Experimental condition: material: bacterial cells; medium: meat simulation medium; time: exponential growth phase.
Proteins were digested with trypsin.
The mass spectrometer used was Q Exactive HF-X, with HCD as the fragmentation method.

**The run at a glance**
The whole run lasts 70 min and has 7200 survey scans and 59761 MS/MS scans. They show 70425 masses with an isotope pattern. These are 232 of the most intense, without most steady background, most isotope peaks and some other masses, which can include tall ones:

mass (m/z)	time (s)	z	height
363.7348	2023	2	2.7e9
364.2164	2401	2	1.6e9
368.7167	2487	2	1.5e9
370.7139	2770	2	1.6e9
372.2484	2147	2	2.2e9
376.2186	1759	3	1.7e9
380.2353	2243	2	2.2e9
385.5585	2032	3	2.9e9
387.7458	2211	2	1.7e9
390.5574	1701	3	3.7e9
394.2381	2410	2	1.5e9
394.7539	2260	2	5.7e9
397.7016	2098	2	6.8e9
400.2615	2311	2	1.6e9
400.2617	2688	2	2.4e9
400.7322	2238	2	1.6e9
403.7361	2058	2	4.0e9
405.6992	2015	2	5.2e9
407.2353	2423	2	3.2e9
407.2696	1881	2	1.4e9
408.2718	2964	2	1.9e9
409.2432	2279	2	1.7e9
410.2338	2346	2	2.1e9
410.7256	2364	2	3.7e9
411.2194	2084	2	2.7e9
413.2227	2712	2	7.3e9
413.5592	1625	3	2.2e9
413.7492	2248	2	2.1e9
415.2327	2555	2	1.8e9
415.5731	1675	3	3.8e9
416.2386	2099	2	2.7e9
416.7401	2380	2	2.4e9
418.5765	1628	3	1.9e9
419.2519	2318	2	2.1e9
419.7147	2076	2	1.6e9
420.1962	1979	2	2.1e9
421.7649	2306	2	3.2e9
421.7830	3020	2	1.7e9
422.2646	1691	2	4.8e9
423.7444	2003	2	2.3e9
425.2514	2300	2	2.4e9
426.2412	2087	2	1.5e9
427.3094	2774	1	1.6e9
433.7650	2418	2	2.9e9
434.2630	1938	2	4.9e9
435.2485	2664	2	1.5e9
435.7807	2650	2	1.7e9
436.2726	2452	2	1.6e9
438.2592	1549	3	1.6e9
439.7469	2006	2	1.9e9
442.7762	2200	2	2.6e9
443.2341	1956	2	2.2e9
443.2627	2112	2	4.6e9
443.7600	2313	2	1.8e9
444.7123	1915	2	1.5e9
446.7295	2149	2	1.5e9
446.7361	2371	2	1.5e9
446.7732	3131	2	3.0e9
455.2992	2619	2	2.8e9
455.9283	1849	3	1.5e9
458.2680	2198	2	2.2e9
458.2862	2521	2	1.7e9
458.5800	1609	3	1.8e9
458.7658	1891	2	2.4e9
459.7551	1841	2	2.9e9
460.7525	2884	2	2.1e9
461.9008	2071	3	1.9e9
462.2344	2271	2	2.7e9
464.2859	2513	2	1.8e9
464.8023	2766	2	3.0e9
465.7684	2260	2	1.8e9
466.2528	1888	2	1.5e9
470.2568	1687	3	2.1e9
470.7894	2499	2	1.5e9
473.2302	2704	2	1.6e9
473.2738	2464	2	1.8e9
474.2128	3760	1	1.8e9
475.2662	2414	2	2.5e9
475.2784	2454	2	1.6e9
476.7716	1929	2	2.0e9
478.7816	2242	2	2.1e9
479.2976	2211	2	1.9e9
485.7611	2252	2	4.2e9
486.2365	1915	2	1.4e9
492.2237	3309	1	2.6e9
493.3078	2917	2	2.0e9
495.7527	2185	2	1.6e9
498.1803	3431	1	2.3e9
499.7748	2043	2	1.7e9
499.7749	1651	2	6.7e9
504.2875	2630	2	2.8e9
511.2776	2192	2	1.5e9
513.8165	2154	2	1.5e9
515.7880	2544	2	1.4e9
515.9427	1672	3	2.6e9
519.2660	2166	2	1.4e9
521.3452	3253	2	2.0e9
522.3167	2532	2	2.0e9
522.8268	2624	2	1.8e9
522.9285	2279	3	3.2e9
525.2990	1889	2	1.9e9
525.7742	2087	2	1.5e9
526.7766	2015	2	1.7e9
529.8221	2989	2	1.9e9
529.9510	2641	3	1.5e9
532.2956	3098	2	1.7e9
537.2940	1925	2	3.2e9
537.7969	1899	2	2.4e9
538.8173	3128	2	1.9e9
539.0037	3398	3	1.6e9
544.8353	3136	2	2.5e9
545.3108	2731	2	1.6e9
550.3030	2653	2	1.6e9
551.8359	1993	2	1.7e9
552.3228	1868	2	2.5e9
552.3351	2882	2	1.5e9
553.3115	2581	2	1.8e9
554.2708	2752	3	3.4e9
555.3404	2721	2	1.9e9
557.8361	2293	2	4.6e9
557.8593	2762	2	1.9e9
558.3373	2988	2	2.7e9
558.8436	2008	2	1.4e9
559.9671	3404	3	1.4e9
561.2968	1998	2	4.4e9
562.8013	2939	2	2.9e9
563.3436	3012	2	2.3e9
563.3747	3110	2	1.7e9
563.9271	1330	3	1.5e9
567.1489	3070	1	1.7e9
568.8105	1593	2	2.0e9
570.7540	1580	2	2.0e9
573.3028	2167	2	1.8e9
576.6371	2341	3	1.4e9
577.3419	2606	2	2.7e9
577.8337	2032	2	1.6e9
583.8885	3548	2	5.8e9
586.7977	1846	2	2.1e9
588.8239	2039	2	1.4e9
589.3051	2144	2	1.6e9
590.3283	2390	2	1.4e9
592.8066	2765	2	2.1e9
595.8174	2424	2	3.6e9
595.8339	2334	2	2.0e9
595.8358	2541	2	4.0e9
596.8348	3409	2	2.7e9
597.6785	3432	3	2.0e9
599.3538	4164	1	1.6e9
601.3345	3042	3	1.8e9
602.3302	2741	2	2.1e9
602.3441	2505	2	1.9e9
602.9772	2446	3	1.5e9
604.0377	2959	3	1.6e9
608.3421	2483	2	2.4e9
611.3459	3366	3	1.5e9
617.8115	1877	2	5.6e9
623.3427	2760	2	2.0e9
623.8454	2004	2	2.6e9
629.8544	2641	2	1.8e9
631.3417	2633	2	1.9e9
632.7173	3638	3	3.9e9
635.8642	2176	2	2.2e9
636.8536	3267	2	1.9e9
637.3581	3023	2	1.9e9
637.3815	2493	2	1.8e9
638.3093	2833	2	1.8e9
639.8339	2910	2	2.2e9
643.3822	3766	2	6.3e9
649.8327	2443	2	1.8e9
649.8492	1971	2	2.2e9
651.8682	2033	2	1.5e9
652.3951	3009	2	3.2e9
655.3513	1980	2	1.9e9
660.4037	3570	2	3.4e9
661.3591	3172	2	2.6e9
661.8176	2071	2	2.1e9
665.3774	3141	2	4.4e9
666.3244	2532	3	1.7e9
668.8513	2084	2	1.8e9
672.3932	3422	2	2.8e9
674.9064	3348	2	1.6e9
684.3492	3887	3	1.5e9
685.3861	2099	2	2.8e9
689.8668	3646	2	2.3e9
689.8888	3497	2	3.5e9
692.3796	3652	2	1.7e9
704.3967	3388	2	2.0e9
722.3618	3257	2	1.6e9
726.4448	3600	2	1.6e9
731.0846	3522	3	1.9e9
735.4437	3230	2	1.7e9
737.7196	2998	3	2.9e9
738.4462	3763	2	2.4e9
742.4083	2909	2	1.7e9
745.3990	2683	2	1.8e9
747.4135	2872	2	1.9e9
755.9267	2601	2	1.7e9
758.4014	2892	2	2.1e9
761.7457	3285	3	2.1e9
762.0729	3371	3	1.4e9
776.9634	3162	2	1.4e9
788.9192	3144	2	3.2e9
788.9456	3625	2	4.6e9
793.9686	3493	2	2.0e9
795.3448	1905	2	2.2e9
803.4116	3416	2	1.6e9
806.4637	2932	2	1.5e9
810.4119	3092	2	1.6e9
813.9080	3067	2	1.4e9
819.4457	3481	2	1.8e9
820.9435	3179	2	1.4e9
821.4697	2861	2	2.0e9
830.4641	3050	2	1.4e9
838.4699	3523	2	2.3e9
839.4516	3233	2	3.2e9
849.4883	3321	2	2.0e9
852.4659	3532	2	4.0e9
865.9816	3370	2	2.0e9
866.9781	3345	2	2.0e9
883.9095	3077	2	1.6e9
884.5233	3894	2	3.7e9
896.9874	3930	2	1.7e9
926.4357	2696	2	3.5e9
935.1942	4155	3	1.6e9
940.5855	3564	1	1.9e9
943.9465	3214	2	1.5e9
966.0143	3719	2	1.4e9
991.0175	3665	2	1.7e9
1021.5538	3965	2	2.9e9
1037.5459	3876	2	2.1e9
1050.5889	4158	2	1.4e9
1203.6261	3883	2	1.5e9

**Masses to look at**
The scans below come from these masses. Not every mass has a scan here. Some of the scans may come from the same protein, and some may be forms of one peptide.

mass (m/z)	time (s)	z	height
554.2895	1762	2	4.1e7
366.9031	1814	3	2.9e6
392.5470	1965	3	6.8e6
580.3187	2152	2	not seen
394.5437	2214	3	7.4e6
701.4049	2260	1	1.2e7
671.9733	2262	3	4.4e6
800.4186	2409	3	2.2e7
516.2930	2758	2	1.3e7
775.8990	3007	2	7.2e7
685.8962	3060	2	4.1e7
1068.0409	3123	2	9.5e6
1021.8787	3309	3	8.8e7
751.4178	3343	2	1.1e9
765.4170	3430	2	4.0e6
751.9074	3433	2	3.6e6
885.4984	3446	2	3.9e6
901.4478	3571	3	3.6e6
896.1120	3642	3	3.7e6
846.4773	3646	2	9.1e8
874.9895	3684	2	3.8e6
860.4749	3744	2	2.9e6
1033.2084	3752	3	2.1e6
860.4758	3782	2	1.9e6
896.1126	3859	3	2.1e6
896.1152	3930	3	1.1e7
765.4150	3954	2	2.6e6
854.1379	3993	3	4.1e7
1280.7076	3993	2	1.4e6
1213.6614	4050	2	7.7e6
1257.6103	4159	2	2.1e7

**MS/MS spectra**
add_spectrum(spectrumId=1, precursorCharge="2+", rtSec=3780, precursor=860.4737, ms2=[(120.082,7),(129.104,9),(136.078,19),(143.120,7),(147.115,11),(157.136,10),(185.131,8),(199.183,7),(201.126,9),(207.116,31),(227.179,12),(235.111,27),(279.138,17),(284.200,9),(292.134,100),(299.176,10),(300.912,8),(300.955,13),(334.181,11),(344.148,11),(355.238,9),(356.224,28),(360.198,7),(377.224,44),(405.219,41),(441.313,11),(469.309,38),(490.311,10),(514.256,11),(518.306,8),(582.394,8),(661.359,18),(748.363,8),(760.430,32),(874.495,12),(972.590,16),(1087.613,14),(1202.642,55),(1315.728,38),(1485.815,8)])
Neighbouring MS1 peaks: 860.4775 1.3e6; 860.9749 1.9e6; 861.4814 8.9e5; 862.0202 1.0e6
Best candidate: AYGLIDDIVVS(fo)SQALK
Probability: 45%
Other possibilities: AYGLIDDIVVSS(fo)QALK (confidence 45%)
Marked peaks under the best match:
147.12  y1
661.36  y6
760.43  y7
972.59  y9
1087.61  y10
1202.64  y11
1315.73  y12
235.11  b2
292.13  b3
405.22  b4
518.31  b5
748.36  b7
129.10  y1-H2O
207.12  a2
377.22  a4
490.31  a5
157.14  int AL-CO
185.13  int AL
199.18  int LI-CO
227.18  int LI
284.20  int GLI
334.18  int YGL
344.15  int IDD
136.08  immonium Y

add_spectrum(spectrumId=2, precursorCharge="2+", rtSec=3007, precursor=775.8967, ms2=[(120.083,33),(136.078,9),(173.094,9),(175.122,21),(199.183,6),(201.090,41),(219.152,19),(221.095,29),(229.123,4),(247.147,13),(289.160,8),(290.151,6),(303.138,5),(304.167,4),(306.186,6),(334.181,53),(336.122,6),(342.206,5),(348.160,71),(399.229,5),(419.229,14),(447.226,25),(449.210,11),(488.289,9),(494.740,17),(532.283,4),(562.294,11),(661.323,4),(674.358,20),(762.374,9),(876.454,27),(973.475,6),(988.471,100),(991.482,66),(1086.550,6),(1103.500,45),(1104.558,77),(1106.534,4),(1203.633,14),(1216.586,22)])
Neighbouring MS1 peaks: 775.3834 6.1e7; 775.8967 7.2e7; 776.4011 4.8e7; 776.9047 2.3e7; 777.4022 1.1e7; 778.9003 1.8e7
Best candidate: AEFVIDTTGEALER
Probability: 99%
Other possibilities: none
Marked peaks:
175.12  y1
304.17  y2
488.29  y4
674.36  y6
876.45  y8
991.48  y9
1104.56  y10
1203.63  y11
201.09  b2
348.16  b3
447.23  b4
973.48  y9-H2O
1086.55  y10-H2O
173.09  a2
219.15  int FV-CO
229.12  int ID
247.15  int FV
120.08  immonium F
Another precursor seems to contribute: YGIIDPETEIEDR [z=2] - b2 221.10, y2 290.15, b3 334.18, y4 532.28, b5 562.29, y5 661.32, y6 762.37, y8 988.47, y9 1103.50, y10 1216.59

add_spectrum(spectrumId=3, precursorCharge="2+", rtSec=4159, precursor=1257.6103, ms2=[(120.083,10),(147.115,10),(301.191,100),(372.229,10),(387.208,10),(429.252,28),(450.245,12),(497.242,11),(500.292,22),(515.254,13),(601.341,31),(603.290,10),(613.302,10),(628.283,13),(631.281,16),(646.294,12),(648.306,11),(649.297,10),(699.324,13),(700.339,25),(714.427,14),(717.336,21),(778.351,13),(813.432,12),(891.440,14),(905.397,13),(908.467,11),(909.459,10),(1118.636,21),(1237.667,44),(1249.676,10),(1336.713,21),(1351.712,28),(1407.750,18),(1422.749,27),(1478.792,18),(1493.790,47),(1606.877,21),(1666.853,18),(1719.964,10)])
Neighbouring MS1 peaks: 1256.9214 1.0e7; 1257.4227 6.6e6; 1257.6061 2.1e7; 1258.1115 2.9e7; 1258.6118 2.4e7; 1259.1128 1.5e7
Best candidate: ADVQTMAMGMAASMGSFLLTAGAPGK
Probability: 99%
Other possibilities: none
Marked peaks:
147.12  y1
301.19  y3
372.23  y4
429.25  y5
500.29  y6
601.34  y7
714.43  y8
1118.64  y12
1249.68  y13
1336.71  y14
1407.75  y15
1478.79  y16
1666.85  y18
515.25  b5
646.29  b6
717.34  b7
905.40  b9
497.24  b5-H2O
628.28  b6-H2O
699.32  b7-H2O
120.08  immonium F
Another precursor seems to contribute: TDFNGIFLIAANPVDILSYATMK [z=2] - y4 450.25, b6 648.31, y6 700.34, y7 813.43, b8 908.47, y11 1237.67, y12 1351.71, y13 1422.75, y14 1493.79, y15 1606.88, y16 1719.96

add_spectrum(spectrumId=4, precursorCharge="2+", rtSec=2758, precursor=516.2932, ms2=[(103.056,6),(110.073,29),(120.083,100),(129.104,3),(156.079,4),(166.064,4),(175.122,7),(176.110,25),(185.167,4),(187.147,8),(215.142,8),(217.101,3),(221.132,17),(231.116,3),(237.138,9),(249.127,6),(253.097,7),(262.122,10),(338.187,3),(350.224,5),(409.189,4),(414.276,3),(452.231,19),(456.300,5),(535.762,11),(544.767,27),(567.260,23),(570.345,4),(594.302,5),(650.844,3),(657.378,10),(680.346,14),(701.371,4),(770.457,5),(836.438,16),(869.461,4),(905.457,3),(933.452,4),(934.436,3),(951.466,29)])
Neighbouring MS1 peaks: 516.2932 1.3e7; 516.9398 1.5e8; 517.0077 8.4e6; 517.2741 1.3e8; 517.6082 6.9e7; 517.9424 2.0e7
Best candidate: FNISNPIAR
Probability: 99%
Other possibilities: none
Marked peaks:
175.12  y1
456.30  y4
570.35  y5
657.38  y6
770.46  y7
262.12  b2
120.08  immonium F

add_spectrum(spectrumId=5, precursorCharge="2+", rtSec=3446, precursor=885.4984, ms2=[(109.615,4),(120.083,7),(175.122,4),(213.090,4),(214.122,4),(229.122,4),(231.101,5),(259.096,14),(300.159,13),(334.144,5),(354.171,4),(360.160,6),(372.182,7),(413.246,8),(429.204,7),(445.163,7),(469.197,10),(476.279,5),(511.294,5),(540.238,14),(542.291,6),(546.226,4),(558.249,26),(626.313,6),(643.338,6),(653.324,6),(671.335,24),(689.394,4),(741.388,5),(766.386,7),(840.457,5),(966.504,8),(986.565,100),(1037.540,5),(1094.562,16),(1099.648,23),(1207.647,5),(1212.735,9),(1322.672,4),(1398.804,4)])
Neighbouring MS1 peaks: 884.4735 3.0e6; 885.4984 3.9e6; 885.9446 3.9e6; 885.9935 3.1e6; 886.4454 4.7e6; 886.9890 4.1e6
Best candidate: EEIDALIPTVNVTEVK
Probability: 90%
Other possibilities: none
Marked peaks:
476.28  y4
689.39  y6
986.57  y9
1099.65  y10
1212.74  y11
1398.80  y13
259.10  b2
372.18  b3
558.25  b5
671.34  b6
354.17  b3-H2O
469.20  b4-H2O
540.24  b5-H2O
653.32  b6-H2O
231.10  a2
643.34  a6
214.12  int VN
229.12  int ID
300.16  int IDA
413.25  int IDAL
429.20  int EIDA
511.29  int PTVNV
Another precursor seems to contribute: ETFADLGATVSDNFGVK [z=2] - y7 766.39, y9 966.50, y10 1037.54, y11 1094.56, y12 1207.65, y13 1322.67

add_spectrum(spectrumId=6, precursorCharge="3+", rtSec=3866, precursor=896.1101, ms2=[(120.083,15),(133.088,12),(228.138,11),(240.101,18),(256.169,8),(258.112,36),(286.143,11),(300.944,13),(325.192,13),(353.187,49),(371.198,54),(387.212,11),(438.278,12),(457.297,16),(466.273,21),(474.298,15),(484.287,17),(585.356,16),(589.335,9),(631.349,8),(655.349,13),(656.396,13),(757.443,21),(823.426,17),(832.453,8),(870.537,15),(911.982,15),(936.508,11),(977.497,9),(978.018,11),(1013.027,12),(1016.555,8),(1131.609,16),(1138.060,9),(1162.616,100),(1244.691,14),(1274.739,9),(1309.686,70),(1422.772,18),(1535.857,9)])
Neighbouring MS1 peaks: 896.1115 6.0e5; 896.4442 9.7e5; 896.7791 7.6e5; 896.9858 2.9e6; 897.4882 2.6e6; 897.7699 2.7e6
Best candidate: ADVQTM(ox)AMGMAASMGSFLLTAGAPGKR
Probability: 90%
Other possibilities: none
Marked peaks:
457.30  y4
585.36  y6
656.40  y7
757.44  y8
870.54  y9
1274.74  y13
911.98  y19^2
977.50  y20^2
1013.03  y21^2
286.14  b3
120.08  immonium F
Another precursor seems to contribute: EQLIFPEISFDLVDK [z=2] - b2 258.11, b3 371.20, y4 474.30, b4 484.29, y7 823.43, y10 1162.62, y11 1309.69, y12 1422.77, y13 1535.86

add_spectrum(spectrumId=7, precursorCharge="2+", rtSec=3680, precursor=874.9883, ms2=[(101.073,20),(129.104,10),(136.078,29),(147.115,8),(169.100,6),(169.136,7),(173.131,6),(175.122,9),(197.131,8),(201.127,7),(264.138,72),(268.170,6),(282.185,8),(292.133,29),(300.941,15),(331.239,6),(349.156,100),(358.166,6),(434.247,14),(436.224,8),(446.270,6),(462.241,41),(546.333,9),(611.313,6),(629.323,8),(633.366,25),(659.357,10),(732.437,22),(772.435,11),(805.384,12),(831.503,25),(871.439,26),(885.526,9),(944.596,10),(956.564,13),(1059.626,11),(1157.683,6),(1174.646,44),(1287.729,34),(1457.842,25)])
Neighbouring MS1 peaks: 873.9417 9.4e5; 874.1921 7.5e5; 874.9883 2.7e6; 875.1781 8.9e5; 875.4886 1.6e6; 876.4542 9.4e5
Best candidate: (cam)-AYGLIDDIVVSSQALK
Probability: 70%
Other possibilities: none
Marked peaks:
147.12  y1
331.24  y3
546.33  y5
633.37  y6
732.44  y7
831.50  y8
944.60  y9
1059.63  y10
1174.65  y11
1287.73  y12
1457.84  y14
292.13  b2
349.16  b3
462.24  b4
805.38  b7
129.10  y1-H2O
101.07  a1
264.14  a2
434.25  a4
136.08  immonium Y

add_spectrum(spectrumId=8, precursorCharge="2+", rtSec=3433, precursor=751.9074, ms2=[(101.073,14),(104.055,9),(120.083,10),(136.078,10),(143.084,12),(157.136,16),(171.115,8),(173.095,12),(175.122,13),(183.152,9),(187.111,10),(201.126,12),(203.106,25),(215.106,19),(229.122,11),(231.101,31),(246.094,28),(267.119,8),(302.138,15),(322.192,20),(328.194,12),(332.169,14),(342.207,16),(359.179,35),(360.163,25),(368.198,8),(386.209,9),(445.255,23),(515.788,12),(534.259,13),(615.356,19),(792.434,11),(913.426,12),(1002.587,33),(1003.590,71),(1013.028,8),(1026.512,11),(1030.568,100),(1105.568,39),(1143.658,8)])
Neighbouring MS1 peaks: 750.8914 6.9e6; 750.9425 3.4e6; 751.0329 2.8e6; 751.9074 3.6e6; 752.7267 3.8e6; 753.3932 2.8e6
Best candidate: MN(deam)LIPTVIEQTSR
Probability: 25%
Other possibilities: MNLIPTVIEQTSR via the M+1 peak (confidence 10%)
Marked peaks under the best match:
175.12  y1
1030.57  y9
515.79  y9^2
1143.66  y10
360.16  b3
332.17  a3
342.21  int N(deam)LI
101.07  immonium Q
104.06  immonium M

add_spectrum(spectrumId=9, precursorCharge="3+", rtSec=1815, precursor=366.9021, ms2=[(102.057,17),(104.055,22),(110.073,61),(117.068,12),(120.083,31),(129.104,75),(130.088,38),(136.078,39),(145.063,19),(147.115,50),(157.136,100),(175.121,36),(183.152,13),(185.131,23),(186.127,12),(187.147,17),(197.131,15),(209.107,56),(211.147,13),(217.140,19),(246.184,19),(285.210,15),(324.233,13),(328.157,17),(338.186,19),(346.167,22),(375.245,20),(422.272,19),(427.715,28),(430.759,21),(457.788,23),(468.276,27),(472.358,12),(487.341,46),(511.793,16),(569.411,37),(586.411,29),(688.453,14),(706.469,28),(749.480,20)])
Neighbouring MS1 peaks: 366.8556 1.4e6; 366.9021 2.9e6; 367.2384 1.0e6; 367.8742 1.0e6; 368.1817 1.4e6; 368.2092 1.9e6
Best candidate: ALAHHPLLVK
Probability: 99%
Other possibilities: none
Marked peaks:
147.12  y1
246.18  y2
472.36  y4
569.41  y5
285.21  y5^2
706.47  y6
422.27  y7^2
457.79  y8^2
185.13  b2
129.10  y1-H2O
130.09  y1-NH3
157.14  a2
324.23  int PLL
346.17  int AHH
110.07  immonium H

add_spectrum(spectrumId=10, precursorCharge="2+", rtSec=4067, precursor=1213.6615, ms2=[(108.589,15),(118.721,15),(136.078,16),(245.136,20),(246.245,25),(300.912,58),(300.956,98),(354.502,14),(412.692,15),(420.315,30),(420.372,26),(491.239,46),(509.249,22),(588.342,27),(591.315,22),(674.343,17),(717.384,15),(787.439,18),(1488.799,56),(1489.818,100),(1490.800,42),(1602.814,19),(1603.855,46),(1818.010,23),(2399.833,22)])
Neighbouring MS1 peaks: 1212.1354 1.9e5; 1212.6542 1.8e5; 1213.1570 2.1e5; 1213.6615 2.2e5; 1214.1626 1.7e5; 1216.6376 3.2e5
Best candidate: MIYTVTLNPAIDYIVEVNDLK via the M+2 peak
Probability: 65%
Other possibilities: MIYTVTLN(deam)PAIDYIVEVNDLK via the M+1 peak (confidence 25%)
Marked peaks under the best match:
588.34  y5
717.38  y6
1488.80  y13
1602.81  y14
245.14  b2
509.25  b4
491.24  b4-H2O
136.08  immonium Y

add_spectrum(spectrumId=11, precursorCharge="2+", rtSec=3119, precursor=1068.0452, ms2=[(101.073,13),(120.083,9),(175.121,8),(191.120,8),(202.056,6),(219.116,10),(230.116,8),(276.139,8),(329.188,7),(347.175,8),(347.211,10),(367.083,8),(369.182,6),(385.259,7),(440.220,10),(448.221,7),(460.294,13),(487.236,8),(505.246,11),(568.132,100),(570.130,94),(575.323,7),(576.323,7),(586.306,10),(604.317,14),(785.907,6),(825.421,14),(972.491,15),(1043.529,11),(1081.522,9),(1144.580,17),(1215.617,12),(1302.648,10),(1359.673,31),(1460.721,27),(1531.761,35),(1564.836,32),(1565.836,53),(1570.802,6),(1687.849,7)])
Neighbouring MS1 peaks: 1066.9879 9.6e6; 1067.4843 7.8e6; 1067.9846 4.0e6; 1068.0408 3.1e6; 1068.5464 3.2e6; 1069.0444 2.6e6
Best candidate: AFQTGVATGSATAFSYDIATR
Probability: 99%
Other possibilities: none
Marked peaks:
175.12  y1
347.21  y3
460.29  y4
575.32  y5
825.42  y7
972.49  y8
1043.53  y9
1144.58  y10
1215.62  y11
1302.65  y12
1359.67  y13
1460.72  y14
1531.76  y15
1687.85  y17
219.12  b2
347.18  b3
448.22  b4
505.25  b5
604.32  b6
487.24  b5-H2O
586.31  b6-H2O
191.12  a2
576.32  a6
230.12  int QT
276.14  int FQ
329.19  int TGVA
101.07  immonium Q
120.08  immonium F

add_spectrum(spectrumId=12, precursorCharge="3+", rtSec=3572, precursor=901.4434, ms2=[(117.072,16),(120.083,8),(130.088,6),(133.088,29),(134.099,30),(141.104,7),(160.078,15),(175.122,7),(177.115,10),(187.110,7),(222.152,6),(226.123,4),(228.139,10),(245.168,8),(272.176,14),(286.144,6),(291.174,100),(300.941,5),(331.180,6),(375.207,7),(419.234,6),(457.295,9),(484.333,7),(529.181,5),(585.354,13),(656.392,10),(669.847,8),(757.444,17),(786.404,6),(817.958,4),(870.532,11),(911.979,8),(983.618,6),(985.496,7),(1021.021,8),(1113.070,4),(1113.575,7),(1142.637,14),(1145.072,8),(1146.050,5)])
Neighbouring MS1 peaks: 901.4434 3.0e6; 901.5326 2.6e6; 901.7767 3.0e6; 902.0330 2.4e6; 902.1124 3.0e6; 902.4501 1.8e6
Relative to scan 6, this peptide measures about 16.00 Da heavier. Shared peaks include scan 6's b3, y4, y6, y7, y8, y9 and y19^2. Shifted by that mass, divided by the ion's charge: that scan's y20^2 to 985.50, y21^2 to 1021.02.
Best candidate: ADVQTM(ox)AM(ox)GMAASMGSFLLTAGAPGKR
Probability: 75%
Other possibilities: ADVQTM(ox)AMGM(ox)AASMGSFLLTAGAPGKR (confidence 10%)
Marked peaks under the best match:
175.12  y1
457.30  y4
585.35  y6
656.39  y7
757.44  y8
870.53  y9
983.62  y10
817.96  y17^2
911.98  y19^2
985.50  y20^2
1021.02  y21^2
1145.07  y23^2
286.14  b3
1113.07  y23-CH4SO^2
226.12  int GAP
120.08  immonium F
1113.58  y23-CH4SO^2 M+1

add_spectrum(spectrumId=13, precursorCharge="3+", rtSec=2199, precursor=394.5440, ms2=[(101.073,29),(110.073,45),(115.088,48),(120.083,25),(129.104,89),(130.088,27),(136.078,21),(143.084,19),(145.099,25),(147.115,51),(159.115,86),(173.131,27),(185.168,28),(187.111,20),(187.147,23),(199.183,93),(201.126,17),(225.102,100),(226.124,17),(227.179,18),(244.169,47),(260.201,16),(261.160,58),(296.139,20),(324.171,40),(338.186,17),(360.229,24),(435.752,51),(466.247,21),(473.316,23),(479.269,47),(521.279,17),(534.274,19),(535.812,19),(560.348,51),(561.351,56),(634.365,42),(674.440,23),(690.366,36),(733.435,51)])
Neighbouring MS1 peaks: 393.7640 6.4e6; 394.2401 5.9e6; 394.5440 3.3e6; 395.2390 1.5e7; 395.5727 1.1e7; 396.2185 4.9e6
Best candidate: unknown

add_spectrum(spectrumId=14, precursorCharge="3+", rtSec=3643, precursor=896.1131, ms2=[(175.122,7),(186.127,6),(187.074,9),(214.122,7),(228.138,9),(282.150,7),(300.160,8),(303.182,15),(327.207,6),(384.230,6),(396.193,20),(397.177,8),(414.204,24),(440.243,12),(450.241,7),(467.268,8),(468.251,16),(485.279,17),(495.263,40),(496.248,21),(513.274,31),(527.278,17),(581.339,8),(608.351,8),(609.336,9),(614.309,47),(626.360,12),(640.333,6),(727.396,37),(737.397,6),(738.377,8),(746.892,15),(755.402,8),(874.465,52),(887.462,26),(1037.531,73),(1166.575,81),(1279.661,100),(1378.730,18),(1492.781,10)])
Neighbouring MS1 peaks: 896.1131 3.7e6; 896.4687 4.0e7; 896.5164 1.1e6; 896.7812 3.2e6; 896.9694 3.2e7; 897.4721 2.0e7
Best candidate: ADVQTMAMGMAASM(ox)GSFLLTAGAPGKR
Probability: 20%
Other possibilities: ADVQTMAM(ox)GMAASMGSFLLTAGAPGKR (confidence 15%); ADVQTM(ox)AMGMAASMGSFLLTAGAPGKR (confidence 15%); ADVQTMAMGM(ox)AASMGSFLLTAGAPGKR (confidence 10%)
Marked peaks under the best match:
175.12  y1
187.07  b2
414.20  b4
396.19  b4-H2O
397.18  b4-NH3

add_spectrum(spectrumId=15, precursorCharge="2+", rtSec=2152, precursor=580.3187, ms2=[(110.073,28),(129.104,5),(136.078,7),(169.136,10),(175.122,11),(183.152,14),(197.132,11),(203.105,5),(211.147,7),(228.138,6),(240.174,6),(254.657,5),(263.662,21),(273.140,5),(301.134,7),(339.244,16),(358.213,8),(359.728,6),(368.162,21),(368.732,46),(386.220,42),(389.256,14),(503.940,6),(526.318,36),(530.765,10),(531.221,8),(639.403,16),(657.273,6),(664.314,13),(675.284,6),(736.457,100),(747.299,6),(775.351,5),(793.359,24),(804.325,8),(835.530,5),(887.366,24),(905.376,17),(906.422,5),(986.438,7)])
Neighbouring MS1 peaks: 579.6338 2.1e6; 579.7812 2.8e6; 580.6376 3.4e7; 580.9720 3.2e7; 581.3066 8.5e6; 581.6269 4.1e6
Best candidate: MSNDIKLPGGK
Probability: 60%
Other possibilities: none
Marked peaks:
358.21  y4

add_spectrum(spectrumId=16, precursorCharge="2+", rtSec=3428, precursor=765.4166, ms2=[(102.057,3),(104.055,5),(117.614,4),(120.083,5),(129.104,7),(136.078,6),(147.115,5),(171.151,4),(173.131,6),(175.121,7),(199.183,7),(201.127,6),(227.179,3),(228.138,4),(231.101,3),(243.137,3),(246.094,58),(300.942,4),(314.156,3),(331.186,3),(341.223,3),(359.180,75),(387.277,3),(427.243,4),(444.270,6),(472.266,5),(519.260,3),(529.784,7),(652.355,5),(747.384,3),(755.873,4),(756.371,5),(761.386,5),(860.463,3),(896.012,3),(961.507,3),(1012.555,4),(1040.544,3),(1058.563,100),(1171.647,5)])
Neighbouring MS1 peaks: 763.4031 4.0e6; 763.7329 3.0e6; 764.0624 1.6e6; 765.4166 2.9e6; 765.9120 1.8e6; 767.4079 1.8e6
Best candidate: MNLIPTVIEQTS(fo)R
Probability: 60%
Other possibilities: MNLIPTVIEQT(fo)SR (confidence 30%)
Marked peaks under the best match:
175.12  y1
519.26  y4
761.39  y6
860.46  y7
961.51  y8
1058.56  y9
529.78  y9^2
1171.65  y10
246.09  b2
359.18  b3
472.27  b4
1040.54  y9-H2O
652.36  b6-H2O
331.19  a3
444.27  a4
173.13  int TV-CO
199.18  int LI-CO
201.13  int TV
227.18  int LI
228.14  int NL
243.14  int IE
341.22  int NLI
102.06  immonium E
104.06  immonium M

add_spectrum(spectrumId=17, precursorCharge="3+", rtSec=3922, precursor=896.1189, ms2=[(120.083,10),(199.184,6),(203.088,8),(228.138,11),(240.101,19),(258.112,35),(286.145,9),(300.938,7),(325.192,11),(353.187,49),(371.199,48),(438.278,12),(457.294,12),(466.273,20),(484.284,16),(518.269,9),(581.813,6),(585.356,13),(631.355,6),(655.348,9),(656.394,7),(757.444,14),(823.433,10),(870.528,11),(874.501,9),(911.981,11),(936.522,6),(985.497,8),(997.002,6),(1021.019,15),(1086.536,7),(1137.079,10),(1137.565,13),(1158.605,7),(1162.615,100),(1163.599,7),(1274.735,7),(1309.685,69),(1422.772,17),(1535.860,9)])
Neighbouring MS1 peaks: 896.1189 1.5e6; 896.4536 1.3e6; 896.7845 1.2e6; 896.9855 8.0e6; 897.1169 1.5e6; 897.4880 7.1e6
The same precursor as scan 6. A modification may sit on another residue here, which would move the fragments between the two sites. Recurring here: that scan's b3, y4, y6, y7, y8, y9, y13 and y19^2.
Best candidate: ADVQTMAM(ox)GMAASMGSFLLTAGAPGKR
Probability: 75%
Other possibilities: ADVQTMAMGMAASM(ox)GSFLLTAGAPGKR (confidence 5%); ADVQTMAMGM(ox)AASMGSFLLTAGAPGKR (confidence 5%)
Marked peaks under the best match:
457.29  y4
585.36  y6
656.39  y7
757.44  y8
870.53  y9
1274.74  y13
911.98  y19^2
985.50  y20^2
1021.02  y21^2
1086.54  y22^2
1137.08  y23^2
286.15  b3
120.08  immonium F
Another precursor seems to contribute: EQLIFPEISFDLVDK [z=2] - b2 258.11, b3 371.20, b4 484.28, b5 631.36, y7 823.43, y8 936.52, y10 1162.62, y11 1309.69, y12 1422.77, y13 1535.86

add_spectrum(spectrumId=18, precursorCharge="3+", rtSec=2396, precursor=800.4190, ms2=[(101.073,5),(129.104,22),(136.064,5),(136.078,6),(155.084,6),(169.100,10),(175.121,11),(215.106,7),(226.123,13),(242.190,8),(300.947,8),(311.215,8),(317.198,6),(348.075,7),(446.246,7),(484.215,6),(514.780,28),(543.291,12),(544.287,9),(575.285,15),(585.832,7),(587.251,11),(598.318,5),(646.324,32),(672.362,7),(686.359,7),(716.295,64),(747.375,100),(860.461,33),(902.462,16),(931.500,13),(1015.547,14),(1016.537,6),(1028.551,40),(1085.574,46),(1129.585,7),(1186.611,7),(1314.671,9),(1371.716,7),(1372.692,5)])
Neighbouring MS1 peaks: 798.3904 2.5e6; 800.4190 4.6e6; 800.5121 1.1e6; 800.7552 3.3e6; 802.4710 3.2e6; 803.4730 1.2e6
Best candidate: LKATEETEINGQGPAITAEEAAR
Probability: 99%
Other possibilities: none
Marked peaks:
175.12  y1
317.20  y3
446.25  y4
575.29  y5
646.32  y6
747.38  y7
860.46  y8
931.50  y9
1028.55  y10
514.78  y10^2
1085.57  y11
543.29  y11^2
242.19  b2
672.36  b6
902.46  b8
1015.55  b9
1129.59  b10
1186.61  b11
1314.67  b12
598.32  y12-H2O^2
155.08  int GP
169.10  int PA
226.12  int GPA
101.07  immonium Q

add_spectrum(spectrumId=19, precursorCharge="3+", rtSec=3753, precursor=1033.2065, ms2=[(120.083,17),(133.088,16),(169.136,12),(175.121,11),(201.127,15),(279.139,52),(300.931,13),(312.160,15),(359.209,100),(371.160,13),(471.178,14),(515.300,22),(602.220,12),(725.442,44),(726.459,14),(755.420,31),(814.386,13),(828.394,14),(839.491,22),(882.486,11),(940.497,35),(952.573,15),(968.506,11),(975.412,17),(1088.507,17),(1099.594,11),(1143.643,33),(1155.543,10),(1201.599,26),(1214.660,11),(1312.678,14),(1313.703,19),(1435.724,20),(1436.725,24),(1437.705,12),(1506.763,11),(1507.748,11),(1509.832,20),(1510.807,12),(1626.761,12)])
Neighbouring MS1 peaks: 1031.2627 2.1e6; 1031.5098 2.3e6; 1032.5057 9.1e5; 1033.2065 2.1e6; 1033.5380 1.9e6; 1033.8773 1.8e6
Best candidate: unidentified

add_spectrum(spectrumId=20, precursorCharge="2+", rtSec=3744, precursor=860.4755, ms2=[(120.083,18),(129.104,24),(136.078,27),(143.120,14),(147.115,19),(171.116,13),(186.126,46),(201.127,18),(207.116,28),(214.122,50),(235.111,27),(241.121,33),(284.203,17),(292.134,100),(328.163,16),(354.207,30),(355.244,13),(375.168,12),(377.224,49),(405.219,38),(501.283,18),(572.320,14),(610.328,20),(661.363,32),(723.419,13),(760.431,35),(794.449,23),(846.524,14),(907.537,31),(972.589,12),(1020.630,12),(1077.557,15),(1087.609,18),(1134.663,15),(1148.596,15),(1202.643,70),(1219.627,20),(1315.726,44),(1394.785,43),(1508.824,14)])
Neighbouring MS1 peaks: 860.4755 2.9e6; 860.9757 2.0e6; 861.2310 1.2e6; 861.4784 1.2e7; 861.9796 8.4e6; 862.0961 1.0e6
Best candidate: AYGLIDDIVVS(fo)SQALK
Probability: 45%
Other possibilities: AYGLIDDIVVSS(fo)QALK (confidence 45%)
Marked peaks under the best match:
147.12  y1
661.36  y6
760.43  y7
972.59  y9
1087.61  y10
1202.64  y11
1315.73  y12
235.11  b2
292.13  b3
405.22  b4
129.10  y1-H2O
207.12  a2
377.22  a4
143.12  int GL-CO
171.12  int GL
284.20  int GLI
136.08  immonium Y

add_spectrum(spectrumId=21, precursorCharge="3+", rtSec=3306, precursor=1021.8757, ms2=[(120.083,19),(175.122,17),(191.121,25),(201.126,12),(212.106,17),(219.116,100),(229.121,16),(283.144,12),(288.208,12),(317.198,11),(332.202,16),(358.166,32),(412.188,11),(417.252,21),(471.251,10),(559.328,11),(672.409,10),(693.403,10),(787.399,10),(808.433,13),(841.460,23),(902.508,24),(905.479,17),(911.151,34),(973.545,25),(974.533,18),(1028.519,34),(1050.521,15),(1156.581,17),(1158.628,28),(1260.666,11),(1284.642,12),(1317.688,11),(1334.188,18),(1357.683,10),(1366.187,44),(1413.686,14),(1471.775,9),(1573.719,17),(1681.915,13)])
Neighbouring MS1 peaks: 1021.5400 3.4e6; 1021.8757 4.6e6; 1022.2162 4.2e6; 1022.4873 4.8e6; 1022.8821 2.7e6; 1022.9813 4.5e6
Best candidate: FALPNAEIM(ox)IHQPLGGAQGQATEIEIAAR via the M+1 peak
Probability: 90%
Other possibilities: none
Marked peaks:
175.12  y1
317.20  y3
559.33  y5
672.41  y6
902.51  y8
973.55  y9
1158.63  y11
1471.78  y15
1681.92  y17
841.46  y17^2
1260.67  y24^2
1317.69  y25^2
911.15  y26^3
219.12  b2
332.20  b3
191.12  a2
212.11  int PN
283.14  int PNA
412.19  int PNAE
120.08  immonium F

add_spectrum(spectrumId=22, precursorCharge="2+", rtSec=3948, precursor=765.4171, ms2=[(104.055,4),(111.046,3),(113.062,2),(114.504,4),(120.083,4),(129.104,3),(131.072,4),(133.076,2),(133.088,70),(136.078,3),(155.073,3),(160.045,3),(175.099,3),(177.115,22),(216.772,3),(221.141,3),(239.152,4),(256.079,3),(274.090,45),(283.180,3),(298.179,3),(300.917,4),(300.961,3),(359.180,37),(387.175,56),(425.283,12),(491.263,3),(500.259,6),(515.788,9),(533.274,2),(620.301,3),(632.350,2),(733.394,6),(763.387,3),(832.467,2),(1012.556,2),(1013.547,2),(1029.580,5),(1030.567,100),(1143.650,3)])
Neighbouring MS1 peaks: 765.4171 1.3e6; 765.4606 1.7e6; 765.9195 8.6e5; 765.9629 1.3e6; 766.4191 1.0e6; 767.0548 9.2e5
Best candidate: (fo)-MNLIPTVIEQTSR
Probability: 85%
Other possibilities: none
Marked peaks:
491.26  y4
620.30  y5
733.39  y6
832.47  y7
1030.57  y9
515.79  y9^2
1143.65  y10
160.05  b1
274.09  b2
387.18  b3
500.26  b4
1012.56  y9-H2O
1013.55  y9-NH3
256.08  b2-H2O
359.18  a3
298.18  int PTV
425.28  int LIPT
104.06  immonium M

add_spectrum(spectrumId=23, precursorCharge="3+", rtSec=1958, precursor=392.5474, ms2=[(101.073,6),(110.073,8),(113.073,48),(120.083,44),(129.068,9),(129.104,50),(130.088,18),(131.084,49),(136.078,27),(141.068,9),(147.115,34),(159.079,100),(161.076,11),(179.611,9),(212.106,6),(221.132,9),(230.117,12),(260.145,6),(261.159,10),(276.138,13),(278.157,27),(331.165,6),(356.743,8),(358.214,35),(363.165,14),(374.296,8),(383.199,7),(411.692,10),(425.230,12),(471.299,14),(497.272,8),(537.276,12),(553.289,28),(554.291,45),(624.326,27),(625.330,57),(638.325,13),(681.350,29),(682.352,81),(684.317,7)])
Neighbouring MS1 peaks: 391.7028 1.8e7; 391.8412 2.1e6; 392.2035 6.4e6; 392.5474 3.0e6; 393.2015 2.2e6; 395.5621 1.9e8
Best candidate: M(ox)SNDIKLPGGK
Probability: 99%
Other possibilities: none
Marked peaks:
147.12  y1
261.16  y3
131.08  y3^2
358.21  y4
179.61  y4^2
471.30  y5
356.74  y7^2
129.10  y1-H2O
130.09  y1-NH3
Another precursor seems to contribute: TGAGAFMK [z=2] - b2 159.08, b3 230.12, y2 278.16, y3 425.23, y5 553.29, y6 624.33, y7 681.35

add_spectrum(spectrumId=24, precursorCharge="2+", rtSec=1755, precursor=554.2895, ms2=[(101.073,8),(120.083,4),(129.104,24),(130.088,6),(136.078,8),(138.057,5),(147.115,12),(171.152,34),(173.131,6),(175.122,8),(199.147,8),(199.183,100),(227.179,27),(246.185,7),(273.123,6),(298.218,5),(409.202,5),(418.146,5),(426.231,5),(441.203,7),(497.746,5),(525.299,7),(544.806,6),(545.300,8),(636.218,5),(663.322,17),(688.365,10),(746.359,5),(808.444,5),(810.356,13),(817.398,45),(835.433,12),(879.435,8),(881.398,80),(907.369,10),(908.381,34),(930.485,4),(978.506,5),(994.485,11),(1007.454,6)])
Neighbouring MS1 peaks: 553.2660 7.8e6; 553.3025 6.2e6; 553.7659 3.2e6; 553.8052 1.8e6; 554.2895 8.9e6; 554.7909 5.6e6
Best candidate: IIAM(ox)C(cam)QEVK
Probability: 99%
Other possibilities: none
Marked peaks:
147.12  y1
246.19  y2
663.32  y5
810.36  y6
881.40  y7
441.20  y7^2
994.49  y8
497.75  y8^2
227.18  b2
298.22  b3
129.10  y1-H2O
130.09  y1-NH3
746.36  y6-CH4SO
817.40  y7-CH4SO
409.20  y7-CH4SO^2
930.49  y8-CH4SO
199.18  a2
418.15  int C(cam)QE
101.07  immonium Q

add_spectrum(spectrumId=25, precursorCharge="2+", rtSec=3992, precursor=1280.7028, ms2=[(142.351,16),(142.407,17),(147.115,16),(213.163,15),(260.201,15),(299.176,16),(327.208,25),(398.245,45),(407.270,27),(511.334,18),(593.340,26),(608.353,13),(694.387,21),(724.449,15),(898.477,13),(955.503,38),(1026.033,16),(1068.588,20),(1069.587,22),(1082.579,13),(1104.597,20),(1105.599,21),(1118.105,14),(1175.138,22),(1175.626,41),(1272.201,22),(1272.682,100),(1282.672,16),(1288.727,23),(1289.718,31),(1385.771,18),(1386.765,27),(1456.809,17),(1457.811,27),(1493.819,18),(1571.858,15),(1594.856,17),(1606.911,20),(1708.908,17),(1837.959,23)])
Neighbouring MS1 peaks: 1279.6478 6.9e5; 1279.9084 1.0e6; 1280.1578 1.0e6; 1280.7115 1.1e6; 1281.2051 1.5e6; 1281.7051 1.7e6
Best candidate: VLNALNVENHALGFLGGFTGEFIK
Probability: 99%
Other possibilities: none
Marked peaks:
147.12  y1
260.20  y2
407.27  y3
593.34  y5
694.39  y6
898.48  y8
955.50  y9
1068.59  y10
1272.68  y12
1385.77  y13
1456.81  y14
213.16  b2
327.21  b3
398.25  b4
511.33  b5
724.45  b7
1104.60  b10
1175.63  b11
1288.73  b12
608.35  b6-NH3
1272.20  prec-NH3^2
299.18  int LNA
1069.59  y10 M+1
1105.60  b10 M+1
1386.77  y13 M+1
1457.81  y14 M+1

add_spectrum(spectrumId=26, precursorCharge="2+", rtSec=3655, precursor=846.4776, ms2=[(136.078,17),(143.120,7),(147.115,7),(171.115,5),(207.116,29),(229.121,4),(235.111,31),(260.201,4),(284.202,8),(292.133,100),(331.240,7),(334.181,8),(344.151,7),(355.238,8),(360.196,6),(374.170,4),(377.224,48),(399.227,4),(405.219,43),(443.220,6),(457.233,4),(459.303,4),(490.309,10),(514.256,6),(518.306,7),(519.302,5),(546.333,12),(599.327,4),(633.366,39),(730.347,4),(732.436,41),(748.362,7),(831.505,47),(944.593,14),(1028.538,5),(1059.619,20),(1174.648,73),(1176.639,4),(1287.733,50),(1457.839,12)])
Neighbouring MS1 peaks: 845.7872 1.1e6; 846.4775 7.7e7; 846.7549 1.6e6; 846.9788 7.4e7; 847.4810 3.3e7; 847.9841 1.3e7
Best candidate: AYGLIDDIVVSSQALK
Probability: 99%
Other possibilities: none
Marked peaks:
147.12  y1
260.20  y2
331.24  y3
459.30  y4
546.33  y5
633.37  y6
732.44  y7
831.51  y8
944.59  y9
1059.62  y10
1174.65  y11
1287.73  y12
1457.84  y14
235.11  b2
292.13  b3
405.22  b4
518.31  b5
748.36  b7
730.35  b7-H2O
207.12  a2
377.22  a4
490.31  a5
143.12  int GL-CO
171.12  int GL
229.12  int ID
284.20  int GLI
334.18  int YGL
344.15  int IDD
374.17  int SSQA
399.23  int GLID
443.22  int DDIV
457.23  int LIDD
136.08  immonium Y

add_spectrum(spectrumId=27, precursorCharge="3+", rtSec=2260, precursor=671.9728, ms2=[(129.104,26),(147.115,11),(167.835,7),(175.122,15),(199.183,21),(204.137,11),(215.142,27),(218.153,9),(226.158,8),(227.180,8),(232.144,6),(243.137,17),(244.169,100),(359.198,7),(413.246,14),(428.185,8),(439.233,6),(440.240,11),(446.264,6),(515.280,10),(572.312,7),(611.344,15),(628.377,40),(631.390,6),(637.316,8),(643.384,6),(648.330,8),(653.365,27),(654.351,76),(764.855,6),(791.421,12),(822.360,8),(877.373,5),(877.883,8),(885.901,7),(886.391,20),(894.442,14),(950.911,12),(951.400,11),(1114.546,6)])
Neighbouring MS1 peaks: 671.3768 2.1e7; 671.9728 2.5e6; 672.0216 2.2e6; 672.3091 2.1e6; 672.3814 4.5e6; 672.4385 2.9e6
Best candidate: IEQDTDRDN(deam)FMTAEEAK
Probability: 40%
Other possibilities: none
Marked peaks:
147.12  y1
218.15  y2
648.33  y6
822.36  y14^2
886.39  y15^2
950.91  y16^2
243.14  b2
129.10  y1-H2O
877.88  y15-NH3^2
215.14  a2

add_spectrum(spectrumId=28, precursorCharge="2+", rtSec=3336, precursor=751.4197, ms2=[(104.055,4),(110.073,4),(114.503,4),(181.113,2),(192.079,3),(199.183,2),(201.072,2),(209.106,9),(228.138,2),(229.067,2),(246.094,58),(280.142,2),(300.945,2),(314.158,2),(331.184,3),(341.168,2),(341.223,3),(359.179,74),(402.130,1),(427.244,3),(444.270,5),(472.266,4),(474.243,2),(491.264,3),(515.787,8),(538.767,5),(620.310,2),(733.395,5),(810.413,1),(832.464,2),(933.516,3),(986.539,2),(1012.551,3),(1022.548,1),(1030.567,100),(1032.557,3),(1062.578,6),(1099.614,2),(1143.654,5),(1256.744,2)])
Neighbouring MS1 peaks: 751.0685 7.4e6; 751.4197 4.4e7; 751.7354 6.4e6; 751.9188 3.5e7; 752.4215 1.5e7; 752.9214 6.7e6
Against scan 22, the neutral mass is about 27.99 Da lighter. The peaks in common include scan 22's y4, y5, y6, y7, y9, y9^2 and y10. Moved by the same mass: scan 22's b2 to 246.09, b3 to 359.18, b4 to 472.27.
Best candidate: MNLIPTVIEQTSR
Probability: 99%
Other possibilities: none
Marked peaks:
491.26  y4
620.31  y5
733.40  y6
832.46  y7
933.52  y8
1030.57  y9
515.79  y9^2
1143.65  y10
1256.74  y11
246.09  b2
359.18  b3
472.27  b4
1012.55  y9-H2O
229.07  b2-NH3
341.17  b3-H2O
331.18  a3
444.27  a4
228.14  int NL
341.22  int NLI
104.06  immonium M

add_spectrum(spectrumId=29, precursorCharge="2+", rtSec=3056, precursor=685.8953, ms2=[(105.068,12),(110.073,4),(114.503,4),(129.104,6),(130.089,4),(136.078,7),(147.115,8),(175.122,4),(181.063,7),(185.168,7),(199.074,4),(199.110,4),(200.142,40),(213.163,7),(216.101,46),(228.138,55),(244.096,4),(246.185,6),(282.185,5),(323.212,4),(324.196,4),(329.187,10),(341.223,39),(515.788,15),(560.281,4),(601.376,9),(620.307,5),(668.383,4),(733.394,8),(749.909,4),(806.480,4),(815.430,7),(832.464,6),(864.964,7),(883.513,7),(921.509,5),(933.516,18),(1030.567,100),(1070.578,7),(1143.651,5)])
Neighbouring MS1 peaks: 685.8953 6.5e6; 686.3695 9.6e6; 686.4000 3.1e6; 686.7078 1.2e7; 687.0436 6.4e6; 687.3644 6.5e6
Against scan 28, this peptide measures about 131.05 Da lighter. Shared peaks include scan 28's y5, y6, y7, y8, y9, y9^2 and y10. Shifted by that mass: that scan's b3 to 228.14 (b2 here), b4 to 341.22 (b3 here).
Best candidate: NLIPTVIEQTSR
Probability: 99%
Other possibilities: none
Marked peaks:
175.12  y1
620.31  y5
733.39  y6
832.46  y7
933.52  y8
1030.57  y9
515.79  y9^2
1143.65  y10
228.14  b2
341.22  b3
815.43  y7-NH3
323.21  b3-H2O
324.20  b3-NH3
200.14  a2
185.17  int VI-CO
199.11  int PT
213.16  int VI

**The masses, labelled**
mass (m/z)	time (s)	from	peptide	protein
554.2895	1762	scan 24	IIAM(ox)C(cam)QEVK	pfkB
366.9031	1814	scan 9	ALAHHPLLVK	pfkB
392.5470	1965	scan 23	M(ox)SNDIKLPGGK	pfkB
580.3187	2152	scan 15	MSNDIKLPGGK (uncertain)	pfkB, if the peptide is right
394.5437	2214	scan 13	unknown	-
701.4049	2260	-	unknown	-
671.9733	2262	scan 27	IEQDTDRDN(deam)FMTAEEAK (only a guess)	clpP, if the peptide is right
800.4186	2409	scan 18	LKATEETEINGQGPAITAEEAAR	pfkB
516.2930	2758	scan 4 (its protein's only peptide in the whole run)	FNISNPIAR	pftB (rests on one peptide)
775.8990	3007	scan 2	AEFVIDTTGEALER	pfkB
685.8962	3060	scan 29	NLIPTVIEQTSR	clpP
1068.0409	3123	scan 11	AFQTGVATGSATAFSYDIATR	pfkB
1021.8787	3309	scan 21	FALPNAEIM(ox)IHQPLGGAQGQATEIEIAAR via the M+1 peak	clpP
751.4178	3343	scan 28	MNLIPTVIEQTSR	clpP
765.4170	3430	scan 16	MNLIPTVIEQTS(fo)R (site uncertain)	clpP
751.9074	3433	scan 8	MN(deam)LIPTVIEQTSR (only a guess)	clpP, if the peptide is right
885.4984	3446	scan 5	EEIDALIPTVNVTEVK	pfkB
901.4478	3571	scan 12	ADVQTM(ox)AM(ox)GMAASMGSFLLTAGAPGKR (site uncertain)	clpP
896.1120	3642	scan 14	ADVQTMAMGMAASM(ox)GSFLLTAGAPGKR (only a guess)	clpP, if the peptide is right
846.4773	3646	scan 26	AYGLIDDIVVSSQALK	clpP
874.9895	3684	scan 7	(cam)-AYGLIDDIVVSSQALK (uncertain)	clpP, if the peptide is right
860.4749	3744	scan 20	AYGLIDDIVVS(fo)SQALK (site uncertain)	clpP
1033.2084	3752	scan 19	unknown	-
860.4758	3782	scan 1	AYGLIDDIVVS(fo)SQALK (site uncertain)	clpP
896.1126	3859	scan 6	ADVQTM(ox)AMGMAASMGSFLLTAGAPGKR	clpP
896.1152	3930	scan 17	ADVQTMAM(ox)GMAASMGSFLLTAGAPGKR (site uncertain)	clpP
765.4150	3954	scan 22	(fo)-MNLIPTVIEQTSR	clpP
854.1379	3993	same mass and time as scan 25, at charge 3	VLNALNVENHALGFLGGFTGEFIK	pfkB
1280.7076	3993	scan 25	VLNALNVENHALGFLGGFTGEFIK	pfkB
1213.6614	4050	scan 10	MIYTVTLNPAIDYIVEVNDLK via the M+2 peak (uncertain)	pfkB
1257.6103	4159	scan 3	ADVQTMAMGMAASMGSFLLTAGAPGK	clpP

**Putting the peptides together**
- Scans 1, 3, 6, 12, 16, 17, 20, 21, 22, 26, 28 and 29: 6 peptides of ATP-dependent Clp protease proteolytic subunit (clpP, A0A1D2LGV8). These scans cover residues 1-13, 86-141 and 182-197 of its 197 residues. Scans 7, 8, 14 and 27 may belong here too.
- Scans 2, 5, 9, 10, 11, 18, 23, 24 and 25: 9 peptides of Tagatose-6-phosphate kinase (pfkB, A0A1D2KNP4). These scans cover residues 1-21, 28-38, 45-68, 93-115, 147-179 and 268-304 of its 307 residues. Scan 15 may belong here too.